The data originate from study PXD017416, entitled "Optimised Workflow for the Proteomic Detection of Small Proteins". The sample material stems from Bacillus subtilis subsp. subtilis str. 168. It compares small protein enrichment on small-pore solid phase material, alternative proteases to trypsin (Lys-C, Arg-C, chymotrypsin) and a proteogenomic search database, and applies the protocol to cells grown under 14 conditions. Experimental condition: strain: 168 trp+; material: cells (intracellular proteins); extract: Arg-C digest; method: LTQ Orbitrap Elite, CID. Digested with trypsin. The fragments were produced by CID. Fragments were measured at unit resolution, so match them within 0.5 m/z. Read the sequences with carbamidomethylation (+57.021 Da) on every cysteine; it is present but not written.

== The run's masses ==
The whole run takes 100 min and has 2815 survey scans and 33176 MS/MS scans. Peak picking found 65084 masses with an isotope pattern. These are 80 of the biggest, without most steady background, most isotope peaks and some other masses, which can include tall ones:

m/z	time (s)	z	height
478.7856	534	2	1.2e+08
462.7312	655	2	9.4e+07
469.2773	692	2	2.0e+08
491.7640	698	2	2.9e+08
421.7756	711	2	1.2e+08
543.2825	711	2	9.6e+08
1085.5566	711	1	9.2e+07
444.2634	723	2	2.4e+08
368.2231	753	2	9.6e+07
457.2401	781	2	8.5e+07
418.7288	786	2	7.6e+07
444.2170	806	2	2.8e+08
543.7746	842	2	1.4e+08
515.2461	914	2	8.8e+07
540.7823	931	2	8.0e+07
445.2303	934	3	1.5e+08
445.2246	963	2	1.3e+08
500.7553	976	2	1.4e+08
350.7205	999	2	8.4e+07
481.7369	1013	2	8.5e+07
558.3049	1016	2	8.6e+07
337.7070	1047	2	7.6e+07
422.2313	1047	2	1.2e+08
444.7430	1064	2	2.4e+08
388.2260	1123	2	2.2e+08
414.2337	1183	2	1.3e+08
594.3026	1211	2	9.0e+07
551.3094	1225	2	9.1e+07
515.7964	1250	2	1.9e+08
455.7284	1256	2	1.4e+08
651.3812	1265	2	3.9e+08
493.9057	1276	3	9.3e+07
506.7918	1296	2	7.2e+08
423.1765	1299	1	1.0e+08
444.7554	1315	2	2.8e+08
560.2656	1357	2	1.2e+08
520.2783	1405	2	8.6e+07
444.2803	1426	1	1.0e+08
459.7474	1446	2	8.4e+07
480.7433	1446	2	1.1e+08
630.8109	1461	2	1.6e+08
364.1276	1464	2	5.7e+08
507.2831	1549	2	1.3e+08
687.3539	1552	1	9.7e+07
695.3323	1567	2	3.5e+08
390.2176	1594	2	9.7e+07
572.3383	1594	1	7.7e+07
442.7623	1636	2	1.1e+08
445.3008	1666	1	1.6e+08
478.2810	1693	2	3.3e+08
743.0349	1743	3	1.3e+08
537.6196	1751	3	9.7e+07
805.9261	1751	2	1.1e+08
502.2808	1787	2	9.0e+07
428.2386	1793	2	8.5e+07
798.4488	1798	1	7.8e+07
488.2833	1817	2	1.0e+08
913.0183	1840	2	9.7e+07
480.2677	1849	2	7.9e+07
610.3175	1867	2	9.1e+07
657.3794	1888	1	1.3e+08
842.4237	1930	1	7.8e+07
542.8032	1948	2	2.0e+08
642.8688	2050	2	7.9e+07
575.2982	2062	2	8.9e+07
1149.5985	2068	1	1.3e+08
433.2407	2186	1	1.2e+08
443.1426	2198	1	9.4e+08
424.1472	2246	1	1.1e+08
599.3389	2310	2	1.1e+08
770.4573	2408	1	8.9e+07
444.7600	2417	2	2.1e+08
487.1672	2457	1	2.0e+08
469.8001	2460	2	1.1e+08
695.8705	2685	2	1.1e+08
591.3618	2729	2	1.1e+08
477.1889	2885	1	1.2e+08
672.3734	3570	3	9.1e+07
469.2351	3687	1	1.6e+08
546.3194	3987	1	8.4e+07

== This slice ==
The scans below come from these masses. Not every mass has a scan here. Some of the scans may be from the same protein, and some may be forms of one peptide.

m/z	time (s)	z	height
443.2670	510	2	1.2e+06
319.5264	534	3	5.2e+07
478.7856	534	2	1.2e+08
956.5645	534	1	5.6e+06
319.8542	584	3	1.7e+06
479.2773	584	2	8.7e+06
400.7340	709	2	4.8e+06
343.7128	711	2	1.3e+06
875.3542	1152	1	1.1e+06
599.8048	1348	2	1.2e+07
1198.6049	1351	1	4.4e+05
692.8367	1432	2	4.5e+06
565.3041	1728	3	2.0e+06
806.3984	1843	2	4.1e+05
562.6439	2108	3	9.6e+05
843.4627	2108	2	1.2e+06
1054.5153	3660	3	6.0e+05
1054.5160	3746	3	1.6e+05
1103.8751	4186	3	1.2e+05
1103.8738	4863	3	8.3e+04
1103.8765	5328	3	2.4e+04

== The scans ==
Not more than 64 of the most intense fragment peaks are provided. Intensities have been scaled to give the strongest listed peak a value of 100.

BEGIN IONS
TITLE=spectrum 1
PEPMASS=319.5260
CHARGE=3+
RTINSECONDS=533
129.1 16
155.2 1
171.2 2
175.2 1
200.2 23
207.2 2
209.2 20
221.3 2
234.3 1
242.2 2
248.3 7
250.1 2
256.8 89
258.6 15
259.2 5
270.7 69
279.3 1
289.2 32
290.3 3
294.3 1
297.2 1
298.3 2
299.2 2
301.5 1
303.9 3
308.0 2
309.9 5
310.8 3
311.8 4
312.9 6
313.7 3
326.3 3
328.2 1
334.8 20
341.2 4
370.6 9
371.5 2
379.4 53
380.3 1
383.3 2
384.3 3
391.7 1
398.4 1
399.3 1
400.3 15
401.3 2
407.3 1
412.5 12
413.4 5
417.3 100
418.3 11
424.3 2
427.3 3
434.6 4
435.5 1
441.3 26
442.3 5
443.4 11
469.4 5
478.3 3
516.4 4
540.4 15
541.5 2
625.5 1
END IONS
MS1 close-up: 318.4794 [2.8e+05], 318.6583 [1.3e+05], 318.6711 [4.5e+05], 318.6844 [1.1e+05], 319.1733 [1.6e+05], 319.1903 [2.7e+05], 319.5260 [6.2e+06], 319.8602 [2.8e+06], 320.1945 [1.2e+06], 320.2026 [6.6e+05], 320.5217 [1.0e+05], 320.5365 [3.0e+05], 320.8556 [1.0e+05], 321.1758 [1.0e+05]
Sequence: AKLGAVQNR
Confidence: 99%
Protein: Flagellin (hag, P02968) (or a close relative)
Ions assigned: 200.2 [b2], 209.2 [y3++], 258.6 [y4++], 270.7 [b6++], 289.2 [y2], 334.8 [b7++], 379.4 [y7++], 400.3 [y3-NH3], 401.3 [y3-NH3 13C], 417.3 [y3], 418.3 [y3 13C], 441.3 [b5], 442.3 [b5 13C], 443.4 [y8++], 516.4 [y4], 540.4 [b6], 541.5 [b6 13C]

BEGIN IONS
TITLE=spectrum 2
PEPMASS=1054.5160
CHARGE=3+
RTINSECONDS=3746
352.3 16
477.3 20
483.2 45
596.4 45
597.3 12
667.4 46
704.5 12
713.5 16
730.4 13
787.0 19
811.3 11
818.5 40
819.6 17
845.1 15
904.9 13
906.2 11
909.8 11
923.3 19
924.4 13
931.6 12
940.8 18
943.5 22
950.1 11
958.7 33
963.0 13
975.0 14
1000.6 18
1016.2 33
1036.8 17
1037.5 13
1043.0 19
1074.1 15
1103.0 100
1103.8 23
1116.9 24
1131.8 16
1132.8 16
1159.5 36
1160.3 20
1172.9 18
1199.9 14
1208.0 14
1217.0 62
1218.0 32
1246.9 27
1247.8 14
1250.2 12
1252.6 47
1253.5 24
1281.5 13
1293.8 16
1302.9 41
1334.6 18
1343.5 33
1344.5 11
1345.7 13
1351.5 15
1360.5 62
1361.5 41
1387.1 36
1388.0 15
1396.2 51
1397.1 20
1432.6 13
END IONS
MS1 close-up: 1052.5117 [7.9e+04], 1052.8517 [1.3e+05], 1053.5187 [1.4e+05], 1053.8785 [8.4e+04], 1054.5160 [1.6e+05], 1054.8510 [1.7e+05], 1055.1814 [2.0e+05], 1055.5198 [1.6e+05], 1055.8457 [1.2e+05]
Sequence: ADNAADTADIGFDAQLKVVDEAINQVSSQR
Confidence: 99%
Protein: Flagellin (hag, P02968)
Ions assigned: 477.3 [y4], 704.5 [y6], 730.4 [b8], 818.5 [y7], 819.6 [y7 13C], 931.6 [y8], 943.5 [y17++], 958.7 [b19++ or b10], 1000.6 [y18++], 1016.2 [b20++], 1074.1 [y19++], 1103.0 [y20++], 1131.8 [y10], 1159.5 [y21++], 1172.9 [b23++], 1217.0 [y22++], 1246.9 [y11], 1247.8 [y11 13C], 1252.6 [y23++], 1293.8 [b25++ or y24-H2O++], 1302.9 [y24++], 1343.5 [b26++], 1345.7 [y12], 1351.5 [y25-H2O++], 1360.5 [y25++], 1387.1 [b27++]

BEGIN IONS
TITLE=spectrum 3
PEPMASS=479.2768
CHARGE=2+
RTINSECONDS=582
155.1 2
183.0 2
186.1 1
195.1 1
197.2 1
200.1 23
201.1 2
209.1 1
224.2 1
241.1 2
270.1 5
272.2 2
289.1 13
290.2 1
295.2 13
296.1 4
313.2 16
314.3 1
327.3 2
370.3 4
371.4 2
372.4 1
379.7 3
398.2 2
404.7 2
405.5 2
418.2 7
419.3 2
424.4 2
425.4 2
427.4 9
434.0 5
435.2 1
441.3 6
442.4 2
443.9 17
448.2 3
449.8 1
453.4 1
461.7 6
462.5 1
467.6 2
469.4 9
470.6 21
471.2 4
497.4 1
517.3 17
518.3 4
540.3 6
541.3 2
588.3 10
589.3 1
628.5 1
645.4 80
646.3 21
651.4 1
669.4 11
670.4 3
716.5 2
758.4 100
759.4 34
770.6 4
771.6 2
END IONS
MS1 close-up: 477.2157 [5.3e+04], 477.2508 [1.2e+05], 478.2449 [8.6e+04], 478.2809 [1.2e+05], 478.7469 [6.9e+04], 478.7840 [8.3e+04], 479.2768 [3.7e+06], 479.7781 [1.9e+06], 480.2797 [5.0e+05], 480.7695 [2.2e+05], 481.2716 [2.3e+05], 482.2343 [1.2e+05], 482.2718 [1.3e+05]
Against scan 1, this peptide measures about 0.98 Da heavier. Recurring here: scan 1's b2, b5, b6, y2 and y7++.
Sequence: AKLGAVQ[+0.9840]NR
Confidence: 95%
Protein: Flagellin (hag, P02968) (or a close relative)
Ions assigned: 200.1 [b2], 289.1 [y2], 295.2 [b3-H2O], 313.2 [b3], 370.3 [b4], 379.7 [y7++], 418.2 [y3], 419.3 [y3 13C], 424.4 [b5-NH3], 441.3 [b5], 442.4 [b5 13C], 443.9 [y8++], 470.6 [precursor-H2O++], 517.3 [y4], 518.3 [y4 13C], 540.3 [b6], 541.3 [b6 13C], 588.3 [y5], 589.3 [y5 13C], 645.4 [y6], 646.3 [y6 13C], 669.4 [b7], 670.4 [b7 13C], 758.4 [y7], 759.4 [y7 13C]

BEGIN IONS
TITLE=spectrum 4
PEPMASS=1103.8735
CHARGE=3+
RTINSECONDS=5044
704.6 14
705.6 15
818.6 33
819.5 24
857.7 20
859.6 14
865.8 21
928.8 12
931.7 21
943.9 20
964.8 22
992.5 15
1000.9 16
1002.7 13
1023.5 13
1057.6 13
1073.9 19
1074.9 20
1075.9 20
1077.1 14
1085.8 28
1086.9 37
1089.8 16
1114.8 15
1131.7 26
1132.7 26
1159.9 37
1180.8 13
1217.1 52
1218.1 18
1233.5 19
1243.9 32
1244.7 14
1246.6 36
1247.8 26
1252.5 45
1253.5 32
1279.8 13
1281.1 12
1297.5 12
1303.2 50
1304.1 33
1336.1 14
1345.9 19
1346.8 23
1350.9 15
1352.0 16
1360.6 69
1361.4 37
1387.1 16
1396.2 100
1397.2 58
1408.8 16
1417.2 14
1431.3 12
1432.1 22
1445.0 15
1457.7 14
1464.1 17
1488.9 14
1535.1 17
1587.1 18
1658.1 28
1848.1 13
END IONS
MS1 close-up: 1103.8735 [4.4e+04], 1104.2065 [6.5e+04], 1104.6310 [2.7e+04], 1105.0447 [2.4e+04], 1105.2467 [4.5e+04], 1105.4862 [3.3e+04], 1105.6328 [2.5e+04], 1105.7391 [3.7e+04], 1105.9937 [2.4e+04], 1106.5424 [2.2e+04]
Relative to scan 2, this peptide measures about 148.07 Da heavier. Shared peaks include that scan's y10, y12, y17++, y21++, y22++, y23++, y24++ and y25++. Moved by the same mass, divided by the ion's charge: scan 2's y18++ to 1074.9 (y19++ here).
Sequence: FADNAADTADIGFDAQ[+0.9840]LKVVDEAINQVSSQR
Confidence: 85%
Runners-up: anything else (confidence 15%)
Protein: Flagellin (hag, P02968)
Ions assigned: 704.6 [y6], 705.6 [b7], 818.6 [y7], 859.6 [b9-H2O], 931.7 [y8], 943.9 [y17++], 992.5 [b10], 1002.7 [y9], 1074.9 [y19++], 1131.7 [y10], 1159.9 [y21++], 1217.1 [y22++], 1246.6 [y11 or b24++], 1252.5 [y23++], 1303.2 [y24++], 1345.9 [y12], 1360.6 [y25++], 1396.2 [y26++], 1432.1 [y27++], 1445.0 [y13], 1488.9 [y28++]

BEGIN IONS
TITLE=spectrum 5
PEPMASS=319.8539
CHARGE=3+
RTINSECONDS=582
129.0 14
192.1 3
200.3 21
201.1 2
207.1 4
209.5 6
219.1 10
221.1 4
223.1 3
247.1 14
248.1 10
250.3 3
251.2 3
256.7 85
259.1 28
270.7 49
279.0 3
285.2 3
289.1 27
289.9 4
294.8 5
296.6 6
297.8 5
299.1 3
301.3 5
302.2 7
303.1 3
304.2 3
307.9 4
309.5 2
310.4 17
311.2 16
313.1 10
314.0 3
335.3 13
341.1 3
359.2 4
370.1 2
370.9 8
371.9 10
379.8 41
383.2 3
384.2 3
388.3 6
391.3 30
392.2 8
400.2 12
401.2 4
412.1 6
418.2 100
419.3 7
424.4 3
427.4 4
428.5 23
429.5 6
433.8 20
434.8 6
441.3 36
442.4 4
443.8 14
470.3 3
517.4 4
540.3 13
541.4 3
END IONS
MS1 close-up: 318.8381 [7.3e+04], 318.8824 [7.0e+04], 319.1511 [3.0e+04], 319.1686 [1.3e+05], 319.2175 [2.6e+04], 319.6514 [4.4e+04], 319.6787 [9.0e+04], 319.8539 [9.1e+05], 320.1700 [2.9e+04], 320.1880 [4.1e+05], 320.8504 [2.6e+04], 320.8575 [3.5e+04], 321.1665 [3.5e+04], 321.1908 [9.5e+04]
Same neutral mass as scan 3, in a different charge state and at about the same time. Shared peaks include scan 3's b3, b5, b6, y2, y3, y7++ and y8++.
Sequence: AKLGAVQ[+0.9840]NR
Confidence: 90%
Runners-up: AKLGAVQN[+0.9840]R (confidence 10%)
The fragments leave the site open.
Protein: Flagellin (hag, P02968) (or a close relative)
Ions assigned (first sequence): 259.1 [y4++], 270.7 [b6++], 285.2 [a3], 289.1 [y2], 313.1 [b3], 335.3 [b7++], 379.8 [y7++], 400.2 [y3-H2O], 418.2 [y3], 419.3 [y3 13C], 441.3 [b5], 442.4 [b5 13C], 443.8 [y8++], 540.3 [b6], 541.4 [b6 13C]

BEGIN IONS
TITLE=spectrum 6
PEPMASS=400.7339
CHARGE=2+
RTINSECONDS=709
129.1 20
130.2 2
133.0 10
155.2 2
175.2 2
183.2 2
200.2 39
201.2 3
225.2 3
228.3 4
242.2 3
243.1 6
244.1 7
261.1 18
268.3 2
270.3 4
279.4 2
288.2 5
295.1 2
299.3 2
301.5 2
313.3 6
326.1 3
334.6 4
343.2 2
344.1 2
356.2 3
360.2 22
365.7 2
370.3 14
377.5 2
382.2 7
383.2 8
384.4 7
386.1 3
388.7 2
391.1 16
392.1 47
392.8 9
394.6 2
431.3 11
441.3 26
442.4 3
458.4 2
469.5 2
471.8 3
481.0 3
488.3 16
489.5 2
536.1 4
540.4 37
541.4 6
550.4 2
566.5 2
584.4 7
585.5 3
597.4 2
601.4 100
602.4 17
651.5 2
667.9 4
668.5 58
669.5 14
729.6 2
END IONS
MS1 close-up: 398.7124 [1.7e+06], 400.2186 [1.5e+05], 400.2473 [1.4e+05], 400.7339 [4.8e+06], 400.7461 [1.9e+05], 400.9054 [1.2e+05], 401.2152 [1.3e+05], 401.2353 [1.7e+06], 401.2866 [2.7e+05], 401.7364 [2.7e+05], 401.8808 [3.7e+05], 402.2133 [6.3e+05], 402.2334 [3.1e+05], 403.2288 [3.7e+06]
Compared with scan 1, this peptide measures about 156.10 Da lighter. The peaks in common include that scan's b2, b5 and b6. Shifted by that mass: that scan's y2 to 133.0 (y1 here), y3 to 261.1 (y2 here), y4 to 360.2 (y3 here).
Sequence: AKLGAVQN
Confidence: 99%
Protein: Flagellin (hag, P02968) (or a close relative)
Ions assigned: 133.0 [y1], 200.2 [b2], 243.1 [y2-H2O], 244.1 [y2-NH3], 261.1 [y2], 313.3 [b3], 343.2 [y3-NH3], 360.2 [y3], 370.3 [b4], 392.1 [precursor-H2O++], 431.3 [y4], 441.3 [b5], 442.4 [b5 13C], 488.3 [y5], 489.5 [y5 13C], 540.4 [b6], 541.4 [b6 13C], 584.4 [y6-NH3], 585.5 [y6-NH3 13C], 601.4 [y6], 602.4 [y6 13C], 668.5 [b7], 669.5 [b7 13C], 729.6 [y7]

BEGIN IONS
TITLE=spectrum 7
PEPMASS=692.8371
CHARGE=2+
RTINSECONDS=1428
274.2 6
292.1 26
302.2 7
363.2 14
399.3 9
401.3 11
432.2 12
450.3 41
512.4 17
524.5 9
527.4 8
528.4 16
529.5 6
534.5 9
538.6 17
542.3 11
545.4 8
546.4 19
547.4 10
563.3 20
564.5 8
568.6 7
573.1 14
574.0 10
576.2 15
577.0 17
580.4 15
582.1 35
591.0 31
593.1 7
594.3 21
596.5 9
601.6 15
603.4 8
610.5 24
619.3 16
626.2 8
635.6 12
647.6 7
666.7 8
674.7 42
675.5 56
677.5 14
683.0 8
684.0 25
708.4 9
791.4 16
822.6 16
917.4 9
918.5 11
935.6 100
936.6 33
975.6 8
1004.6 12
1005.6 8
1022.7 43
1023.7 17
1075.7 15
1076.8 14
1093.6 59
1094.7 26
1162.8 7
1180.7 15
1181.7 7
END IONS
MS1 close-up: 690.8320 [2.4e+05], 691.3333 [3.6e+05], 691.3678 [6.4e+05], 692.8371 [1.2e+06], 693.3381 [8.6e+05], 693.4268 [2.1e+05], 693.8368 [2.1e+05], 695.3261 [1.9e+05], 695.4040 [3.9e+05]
Sequence: LEHTINNLSASGE
Confidence: 99%
Protein: Flagellin (hag, P02968)
Ions assigned: 274.2 [y3-H2O], 292.1 [y3], 363.2 [y4], 432.2 [y5-H2O], 450.3 [y5], 563.3 [y6], 591.0 [b11++], 594.3 [b5], 677.5 [y7], 684.0 [precursor-H2O++], 708.4 [b6], 791.4 [y8], 822.6 [b7], 918.5 [b8-NH3], 935.6 [b8], 936.6 [b8 13C], 1004.6 [b9-H2O], 1022.7 [b9], 1023.7 [b9 13C], 1075.7 [b10-H2O], 1093.6 [b10], 1094.7 [b10 13C], 1162.8 [b11-H2O], 1180.7 [b11], 1181.7 [b11 13C]

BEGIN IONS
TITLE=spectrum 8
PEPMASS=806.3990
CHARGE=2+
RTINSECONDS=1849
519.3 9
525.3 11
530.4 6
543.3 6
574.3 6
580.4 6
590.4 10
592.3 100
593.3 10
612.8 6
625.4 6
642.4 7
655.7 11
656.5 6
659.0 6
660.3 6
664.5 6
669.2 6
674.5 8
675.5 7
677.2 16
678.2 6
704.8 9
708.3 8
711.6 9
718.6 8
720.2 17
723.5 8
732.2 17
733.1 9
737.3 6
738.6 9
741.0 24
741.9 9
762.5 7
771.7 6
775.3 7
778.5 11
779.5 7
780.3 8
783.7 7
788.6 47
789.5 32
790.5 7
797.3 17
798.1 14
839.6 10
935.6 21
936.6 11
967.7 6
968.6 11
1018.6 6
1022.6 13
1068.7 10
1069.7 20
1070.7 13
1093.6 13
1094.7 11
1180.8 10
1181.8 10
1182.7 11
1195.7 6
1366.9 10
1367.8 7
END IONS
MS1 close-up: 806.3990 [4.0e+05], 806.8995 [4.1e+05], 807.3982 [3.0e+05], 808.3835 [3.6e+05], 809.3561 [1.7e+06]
Relative to scan 7, this peptide measures about 227.12 Da heavier. Shared peaks include scan 7's b8, b9 and b10. Moved by the same mass: that scan's y3 to 519.3 (y5 here), y4 to 590.4 (y6 here), y8 to 1018.6 (y10 here).
Sequence: LEHTINNLSASGENL
Confidence: 99%
Protein: Flagellin (hag, P02968)
Ions assigned: 519.3 [y5], 590.4 [y6], 660.3 [y7-NH3], 741.0 [b14++ or y14-H2O++], 935.6 [b8], 936.6 [b8 13C], 1018.6 [y10], 1022.6 [b9], 1093.6 [b10], 1094.7 [b10 13C], 1366.9 [b13], 1367.8 [b13 13C]

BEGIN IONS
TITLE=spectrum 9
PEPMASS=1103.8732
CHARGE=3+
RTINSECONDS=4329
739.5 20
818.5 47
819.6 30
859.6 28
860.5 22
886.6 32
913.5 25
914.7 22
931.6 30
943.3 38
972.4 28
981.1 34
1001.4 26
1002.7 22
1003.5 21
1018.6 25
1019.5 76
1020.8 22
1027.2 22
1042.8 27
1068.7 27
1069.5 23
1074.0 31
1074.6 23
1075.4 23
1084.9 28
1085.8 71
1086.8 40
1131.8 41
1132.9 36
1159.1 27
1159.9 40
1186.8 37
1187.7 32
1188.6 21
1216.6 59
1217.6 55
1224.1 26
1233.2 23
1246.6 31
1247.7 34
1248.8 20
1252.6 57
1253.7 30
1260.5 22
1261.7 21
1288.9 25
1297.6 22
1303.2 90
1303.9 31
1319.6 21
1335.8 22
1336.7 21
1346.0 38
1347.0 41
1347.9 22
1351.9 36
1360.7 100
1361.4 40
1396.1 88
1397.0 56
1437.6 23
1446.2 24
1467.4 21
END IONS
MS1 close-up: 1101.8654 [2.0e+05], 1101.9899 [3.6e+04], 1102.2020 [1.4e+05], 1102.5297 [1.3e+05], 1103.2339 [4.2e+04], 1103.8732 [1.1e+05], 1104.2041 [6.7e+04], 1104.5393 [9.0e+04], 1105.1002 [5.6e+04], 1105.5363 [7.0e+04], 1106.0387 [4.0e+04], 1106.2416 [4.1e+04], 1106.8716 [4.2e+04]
Same precursor as scan 4, but 12 min earlier. Recurring here: that scan's y10, y12, y19++, y21++, y23++, y24++, y25++ and y26++.
Sequence: FADNAADTADIGFDAQ[+0.9840]LKVVDEAINQVSSQR
Confidence: 65%
Runners-up: FADNAADTADIGFDAQLKVVDEAINQVSSQR selected as M+1 (confidence 5%); anything else (confidence 30%)
Protein: Flagellin (hag, P02968), if the peptide is right
Ions assigned (first sequence): 739.5 [b15-H2O++], 818.5 [y7], 819.6 [y7 13C], 931.6 [y8], 1001.4 [y18++], 1002.7 [y9], 1074.6 [y19++], 1131.8 [y10], 1132.9 [y10 13C], 1159.9 [y21++], 1246.6 [y11 or b24++], 1252.6 [y23++], 1303.2 [y24++], 1346.0 [y12], 1360.7 [y25++], 1396.1 [y26++]

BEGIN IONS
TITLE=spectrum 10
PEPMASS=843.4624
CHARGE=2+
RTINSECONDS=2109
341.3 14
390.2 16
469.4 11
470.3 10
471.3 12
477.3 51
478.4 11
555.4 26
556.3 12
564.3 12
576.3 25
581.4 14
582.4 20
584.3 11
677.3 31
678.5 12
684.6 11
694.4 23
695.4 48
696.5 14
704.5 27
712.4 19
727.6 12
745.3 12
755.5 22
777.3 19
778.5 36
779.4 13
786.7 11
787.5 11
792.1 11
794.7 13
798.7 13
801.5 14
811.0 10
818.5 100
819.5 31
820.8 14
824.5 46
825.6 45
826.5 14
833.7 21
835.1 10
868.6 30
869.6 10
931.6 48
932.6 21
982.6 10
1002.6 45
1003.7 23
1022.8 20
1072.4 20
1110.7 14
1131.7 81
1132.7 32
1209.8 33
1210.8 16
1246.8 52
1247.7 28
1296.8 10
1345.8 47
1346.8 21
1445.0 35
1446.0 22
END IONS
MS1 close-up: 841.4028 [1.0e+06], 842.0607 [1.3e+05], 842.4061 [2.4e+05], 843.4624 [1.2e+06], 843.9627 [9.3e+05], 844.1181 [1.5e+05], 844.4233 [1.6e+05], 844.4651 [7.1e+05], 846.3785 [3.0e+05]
Relative to scan 2, this peptide measures about 1475.62 Da lighter. Shared peaks include scan 2's y4, y6, y7, y8, y10, y11 and y12.
Sequence: LKVVDEAINQVSSQR
Confidence: 99%
Protein: Flagellin (hag, P02968)
Ions assigned: 341.3 [b3], 390.2 [y3], 477.3 [y4], 478.4 [y4 13C], 555.4 [b5], 556.3 [b5 13C], 576.3 [y5], 684.6 [b6], 704.5 [y6], 755.5 [b7], 801.5 [y7-NH3], 818.5 [y7], 819.5 [y7 13C], 868.6 [b8], 869.6 [b8 13C], 931.6 [y8], 932.6 [y8 13C], 982.6 [b9], 1002.6 [y9], 1003.7 [y9 13C], 1110.7 [b10], 1131.7 [y10], 1132.7 [y10 13C], 1209.8 [b11], 1210.8 [b11 13C], 1246.8 [y11], 1247.7 [y11 13C], 1296.8 [b12], 1345.8 [y12], 1346.8 [y12 13C], 1445.0 [y13], 1446.0 [y13 13C]

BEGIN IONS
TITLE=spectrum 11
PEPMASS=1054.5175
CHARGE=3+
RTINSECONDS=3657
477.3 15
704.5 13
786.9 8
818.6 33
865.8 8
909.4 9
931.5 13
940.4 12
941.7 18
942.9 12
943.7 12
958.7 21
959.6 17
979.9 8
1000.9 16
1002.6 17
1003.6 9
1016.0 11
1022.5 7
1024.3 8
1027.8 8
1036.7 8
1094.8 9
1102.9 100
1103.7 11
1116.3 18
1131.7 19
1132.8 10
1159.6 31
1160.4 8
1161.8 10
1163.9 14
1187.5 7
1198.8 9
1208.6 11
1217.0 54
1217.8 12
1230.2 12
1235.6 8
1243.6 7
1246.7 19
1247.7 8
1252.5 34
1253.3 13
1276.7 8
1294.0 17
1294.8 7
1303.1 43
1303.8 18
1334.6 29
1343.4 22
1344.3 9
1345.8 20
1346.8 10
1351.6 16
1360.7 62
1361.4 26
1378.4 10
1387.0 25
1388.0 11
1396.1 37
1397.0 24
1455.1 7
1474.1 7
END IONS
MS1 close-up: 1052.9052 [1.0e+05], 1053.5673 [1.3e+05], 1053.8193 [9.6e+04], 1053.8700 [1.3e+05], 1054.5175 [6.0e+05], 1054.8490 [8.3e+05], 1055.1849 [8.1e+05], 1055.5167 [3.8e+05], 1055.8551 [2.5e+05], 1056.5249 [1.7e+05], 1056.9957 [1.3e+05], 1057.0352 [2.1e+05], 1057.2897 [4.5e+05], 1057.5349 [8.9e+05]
The same precursor as scan 2. Shared peaks include that scan's y11, y12, y18++, y20++, y21++, y22++, y23++ and y24++.
Sequence: ADNAADTADIGFDAQLKVVDEAINQVSSQR
Confidence: 99%
Protein: Flagellin (hag, P02968)
Ions assigned: 477.3 [y4], 704.5 [y6], 818.6 [y7], 909.4 [b18++], 931.5 [y8], 940.4 [b10-H2O], 958.7 [b19++], 1000.9 [y18++], 1002.6 [y9], 1003.6 [y9 13C], 1016.0 [b20++], 1102.9 [y20++], 1116.3 [b22++], 1131.7 [y10], 1132.8 [y10 13C], 1159.6 [y21++], 1163.9 [b23-H2O++], 1217.0 [y22++], 1246.7 [y11], 1247.7 [y11 13C], 1252.5 [y23++], 1294.0 [b25++ or y24-H2O++], 1303.1 [y24++], 1343.4 [b26++], 1345.8 [y12], 1346.8 [y12 13C], 1387.0 [b27++ or y26-H2O++], 1396.1 [y26++]

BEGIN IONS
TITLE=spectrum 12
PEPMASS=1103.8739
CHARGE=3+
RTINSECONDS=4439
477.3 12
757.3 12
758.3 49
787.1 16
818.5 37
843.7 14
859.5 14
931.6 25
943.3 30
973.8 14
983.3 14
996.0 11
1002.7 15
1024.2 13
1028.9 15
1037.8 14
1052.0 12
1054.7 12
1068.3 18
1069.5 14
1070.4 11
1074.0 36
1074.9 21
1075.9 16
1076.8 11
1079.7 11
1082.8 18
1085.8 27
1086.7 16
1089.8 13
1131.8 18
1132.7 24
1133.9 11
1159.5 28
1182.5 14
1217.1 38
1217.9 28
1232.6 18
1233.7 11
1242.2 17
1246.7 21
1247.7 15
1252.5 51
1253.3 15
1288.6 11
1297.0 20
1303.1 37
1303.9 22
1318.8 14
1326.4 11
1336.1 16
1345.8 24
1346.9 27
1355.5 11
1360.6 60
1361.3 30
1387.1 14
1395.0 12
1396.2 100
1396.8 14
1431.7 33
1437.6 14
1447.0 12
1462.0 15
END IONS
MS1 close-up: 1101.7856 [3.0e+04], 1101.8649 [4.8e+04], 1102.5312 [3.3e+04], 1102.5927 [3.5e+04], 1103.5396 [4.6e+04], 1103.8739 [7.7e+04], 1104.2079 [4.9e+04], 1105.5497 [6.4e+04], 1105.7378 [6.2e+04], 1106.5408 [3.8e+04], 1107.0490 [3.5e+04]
Same precursor as scan 4, but 10 min earlier. Shared peaks include that scan's y10, y12, y22++, y23++, y24++, y25++, y26++ and y27++.
Sequence: FADNAADTADIGFDAQ[+0.9840]LKVVDEAINQVSSQR
Confidence: 80%
Runners-up: anything else (confidence 20%)
Protein: Flagellin (hag, P02968), if the peptide is right
Ions assigned: 477.3 [y4], 787.1 [y14++], 818.5 [y7], 843.7 [y15++], 931.6 [y8], 983.3 [b19++], 1002.7 [y9], 1131.8 [y10], 1217.1 [y22++], 1246.7 [y11], 1247.7 [y11 13C], 1252.5 [y23++], 1303.1 [y24++], 1345.8 [y12], 1360.6 [y25++], 1396.2 [y26++], 1431.7 [y27++]

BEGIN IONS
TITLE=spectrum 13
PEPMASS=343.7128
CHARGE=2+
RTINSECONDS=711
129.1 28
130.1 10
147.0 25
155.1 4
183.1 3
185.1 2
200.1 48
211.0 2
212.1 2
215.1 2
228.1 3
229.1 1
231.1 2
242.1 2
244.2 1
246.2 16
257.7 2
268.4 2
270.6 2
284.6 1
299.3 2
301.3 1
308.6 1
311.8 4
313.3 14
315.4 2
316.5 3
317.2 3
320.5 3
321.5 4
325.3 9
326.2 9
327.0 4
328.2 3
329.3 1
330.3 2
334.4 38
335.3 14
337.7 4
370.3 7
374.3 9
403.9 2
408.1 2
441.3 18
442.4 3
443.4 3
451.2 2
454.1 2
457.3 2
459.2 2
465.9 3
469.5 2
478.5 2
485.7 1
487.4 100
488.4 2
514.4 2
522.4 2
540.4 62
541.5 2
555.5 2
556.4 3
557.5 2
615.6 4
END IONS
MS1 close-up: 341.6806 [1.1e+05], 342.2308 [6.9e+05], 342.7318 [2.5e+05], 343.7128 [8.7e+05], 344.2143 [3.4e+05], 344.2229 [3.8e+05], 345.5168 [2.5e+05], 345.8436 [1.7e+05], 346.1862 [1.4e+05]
Compared with scan 6, the neutral mass is about 114.04 Da lighter. The peaks in common include that scan's b2, b3, b4, b5 and b6. Moved by the same mass: that scan's y2 to 147.0 (y1 here), y3 to 246.2 (y2 here), y4 to 317.2 (y3 here), y5 to 374.3 (y4 here), y6 to 487.4 (y5 here).
Sequence: AKLGAVQ
Confidence: 99%
Protein: Flagellin (hag, P02968) (or a close relative)
Ions assigned: 129.1 [y1-H2O], 147.0 [y1], 183.1 [b2-NH3], 200.1 [b2], 228.1 [y2-H2O], 246.2 [y2], 313.3 [b3], 317.2 [y3], 334.4 [precursor-H2O++], 370.3 [b4], 374.3 [y4], 441.3 [b5], 442.4 [b5 13C], 487.4 [y5], 488.4 [y5 13C], 540.4 [b6], 541.5 [b6 13C]

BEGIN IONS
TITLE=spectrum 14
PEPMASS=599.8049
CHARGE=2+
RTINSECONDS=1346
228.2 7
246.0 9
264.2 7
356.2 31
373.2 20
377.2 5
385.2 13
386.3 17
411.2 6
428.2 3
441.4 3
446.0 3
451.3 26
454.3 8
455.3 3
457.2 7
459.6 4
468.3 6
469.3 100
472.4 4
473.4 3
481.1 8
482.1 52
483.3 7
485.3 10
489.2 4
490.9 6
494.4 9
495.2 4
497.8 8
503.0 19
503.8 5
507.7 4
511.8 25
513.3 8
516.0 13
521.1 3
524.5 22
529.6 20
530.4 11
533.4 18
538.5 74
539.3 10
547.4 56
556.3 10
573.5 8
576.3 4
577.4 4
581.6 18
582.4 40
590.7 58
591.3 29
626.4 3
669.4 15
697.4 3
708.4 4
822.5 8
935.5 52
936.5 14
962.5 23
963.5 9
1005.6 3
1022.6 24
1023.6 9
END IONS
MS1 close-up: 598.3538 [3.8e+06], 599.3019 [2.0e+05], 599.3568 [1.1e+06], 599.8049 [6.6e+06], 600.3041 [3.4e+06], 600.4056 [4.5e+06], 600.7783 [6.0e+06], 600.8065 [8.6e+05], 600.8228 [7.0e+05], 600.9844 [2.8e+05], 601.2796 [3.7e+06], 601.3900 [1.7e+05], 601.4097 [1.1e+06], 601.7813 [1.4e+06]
Relative to scan 7, the neutral mass is about 186.06 Da lighter. Recurring here: scan 7's b6, b7, b8 and b9. Moved by the same mass: scan 7's y5 to 264.2 (y3 here), y6 to 377.2 (y4 here).
Sequence: LEHTINNLSAS
Confidence: 99%
Protein: Flagellin (hag, P02968)
Ions assigned: 246.0 [y3-H2O], 264.2 [y3], 377.2 [y4], 481.1 [b4], 511.8 [b9++], 547.4 [b10++], 576.3 [b5-H2O], 590.7 [precursor-H2O++], 708.4 [b6], 822.5 [b7], 935.5 [b8], 936.5 [b8 13C], 1005.6 [b9-NH3], 1022.6 [b9], 1023.6 [b9 13C]

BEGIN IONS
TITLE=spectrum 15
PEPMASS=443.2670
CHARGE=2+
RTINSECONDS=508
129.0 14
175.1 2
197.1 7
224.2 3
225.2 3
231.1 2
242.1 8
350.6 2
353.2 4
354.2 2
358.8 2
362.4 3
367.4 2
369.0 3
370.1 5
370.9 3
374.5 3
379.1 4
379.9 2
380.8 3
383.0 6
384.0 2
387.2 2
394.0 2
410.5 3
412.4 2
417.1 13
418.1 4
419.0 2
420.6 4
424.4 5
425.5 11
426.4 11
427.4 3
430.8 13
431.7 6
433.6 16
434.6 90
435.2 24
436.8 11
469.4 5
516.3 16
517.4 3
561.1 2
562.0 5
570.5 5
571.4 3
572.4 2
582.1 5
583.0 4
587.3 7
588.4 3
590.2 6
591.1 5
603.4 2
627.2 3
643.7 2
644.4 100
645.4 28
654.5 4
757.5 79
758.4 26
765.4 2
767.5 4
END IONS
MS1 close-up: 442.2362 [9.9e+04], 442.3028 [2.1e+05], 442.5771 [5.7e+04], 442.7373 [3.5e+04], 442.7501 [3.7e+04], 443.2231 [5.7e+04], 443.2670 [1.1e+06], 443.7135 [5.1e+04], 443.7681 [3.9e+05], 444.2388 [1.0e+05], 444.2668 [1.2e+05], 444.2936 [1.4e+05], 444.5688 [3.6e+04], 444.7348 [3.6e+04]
Against scan 1, the neutral mass is about 71.04 Da lighter. The peaks in common include that scan's y3 and y4. Shifted by that mass: that scan's b5 to 370.1 (b4 here), b6 to 469.4 (b5 here).
Sequence: KLGAVQNR
Confidence: 99%
Protein: Flagellin (hag, P02968) (or a close relative)
Ions assigned: 175.1 [y1], 224.2 [b2-H2O], 225.2 [b2-NH3], 242.1 [b2], 353.2 [b4-NH3], 370.1 [b4], 417.1 [y3], 418.1 [y3 13C], 434.6 [precursor-H2O++], 435.2 [precursor-NH3++], 469.4 [b5], 516.3 [y4], 517.4 [y4 13C], 587.3 [y5], 588.4 [y5 13C], 644.4 [y6], 645.4 [y6 13C], 757.5 [y7], 758.4 [y7 13C]

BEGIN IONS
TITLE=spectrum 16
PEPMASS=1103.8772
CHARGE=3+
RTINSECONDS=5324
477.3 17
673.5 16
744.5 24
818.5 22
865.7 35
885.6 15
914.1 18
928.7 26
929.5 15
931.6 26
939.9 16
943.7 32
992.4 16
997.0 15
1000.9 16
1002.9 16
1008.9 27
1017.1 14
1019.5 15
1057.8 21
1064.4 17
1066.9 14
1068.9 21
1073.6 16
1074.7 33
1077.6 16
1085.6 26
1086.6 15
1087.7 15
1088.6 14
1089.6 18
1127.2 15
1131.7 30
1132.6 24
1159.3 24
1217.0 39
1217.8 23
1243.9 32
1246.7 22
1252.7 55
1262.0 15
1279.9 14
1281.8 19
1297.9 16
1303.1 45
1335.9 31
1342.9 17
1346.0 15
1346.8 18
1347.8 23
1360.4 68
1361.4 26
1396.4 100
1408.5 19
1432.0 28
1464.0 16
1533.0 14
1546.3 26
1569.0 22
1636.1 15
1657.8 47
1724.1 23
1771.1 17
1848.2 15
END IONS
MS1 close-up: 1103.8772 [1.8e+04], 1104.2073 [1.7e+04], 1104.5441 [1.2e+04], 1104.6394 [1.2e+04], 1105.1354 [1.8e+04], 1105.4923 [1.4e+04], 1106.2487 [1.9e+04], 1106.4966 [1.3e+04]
The same precursor as scan 4, but 5 min later. Shared peaks include scan 4's y17++, y19++, y22++, y23++, y24++, y25++, y26++ and y27++.
Sequence: FADNAADTADIGFDAQ[+0.9840]LKVVDEAINQVSSQR
Confidence: 80%
Runners-up: anything else (confidence 20%)
Protein: Flagellin (hag, P02968), if the peptide is right
Ions assigned: 477.3 [y4], 673.5 [y12++], 818.5 [y7], 931.6 [y8], 943.7 [y17++], 992.4 [b10], 1000.9 [y18++], 1074.7 [y19++], 1077.6 [a11], 1131.7 [y10], 1132.6 [y10 13C], 1217.0 [y22++], 1246.7 [y11 or b24++], 1252.7 [y23++], 1303.1 [y24++], 1360.4 [y25++], 1396.4 [y26++], 1432.0 [y27++], 1546.3 [y29++]

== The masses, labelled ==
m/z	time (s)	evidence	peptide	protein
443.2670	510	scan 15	KLGAVQNR	hag (or a close relative)
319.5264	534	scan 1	AKLGAVQNR	hag (or a close relative)
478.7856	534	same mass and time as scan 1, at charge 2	AKLGAVQNR	hag (or a close relative)
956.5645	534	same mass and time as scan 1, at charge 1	AKLGAVQNR	hag (or a close relative)
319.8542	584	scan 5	AKLGAVQ[+0.9840]NR (site uncertain)	hag (or a close relative)
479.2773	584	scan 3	AKLGAVQ[+0.9840]NR	hag (or a close relative)
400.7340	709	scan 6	AKLGAVQN	hag (or a close relative)
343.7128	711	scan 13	AKLGAVQ	hag (or a close relative)
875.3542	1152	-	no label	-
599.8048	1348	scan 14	LEHTINNLSAS	hag
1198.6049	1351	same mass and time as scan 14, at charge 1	LEHTINNLSAS	hag
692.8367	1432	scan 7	LEHTINNLSASGE	hag
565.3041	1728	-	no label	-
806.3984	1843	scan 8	LEHTINNLSASGENL	hag
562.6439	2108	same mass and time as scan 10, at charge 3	LKVVDEAINQVSSQR	hag
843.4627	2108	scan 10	LKVVDEAINQVSSQR	hag
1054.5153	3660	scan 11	ADNAADTADIGFDAQLKVVDEAINQVSSQR	hag
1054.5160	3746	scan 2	ADNAADTADIGFDAQLKVVDEAINQVSSQR	hag
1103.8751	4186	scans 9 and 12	FADNAADTADIGFDAQ[+0.9840]LKVVDEAINQVSSQR (uncertain)	hag, if the peptide is right
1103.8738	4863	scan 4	FADNAADTADIGFDAQ[+0.9840]LKVVDEAINQVSSQR	hag
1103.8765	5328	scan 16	FADNAADTADIGFDAQ[+0.9840]LKVVDEAINQVSSQR (uncertain)	hag, if the peptide is right

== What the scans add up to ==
- Scans 1, 2, 3, 4, 5, 6, 7, 8, 10, 11, 13, 14 and 15: 10 peptides of Flagellin (hag, P02968). These scans cover residues 202-256 of its 304 residues. 4 of the peptides could also come from a close relative. Scans 9, 12 and 16 may belong here too.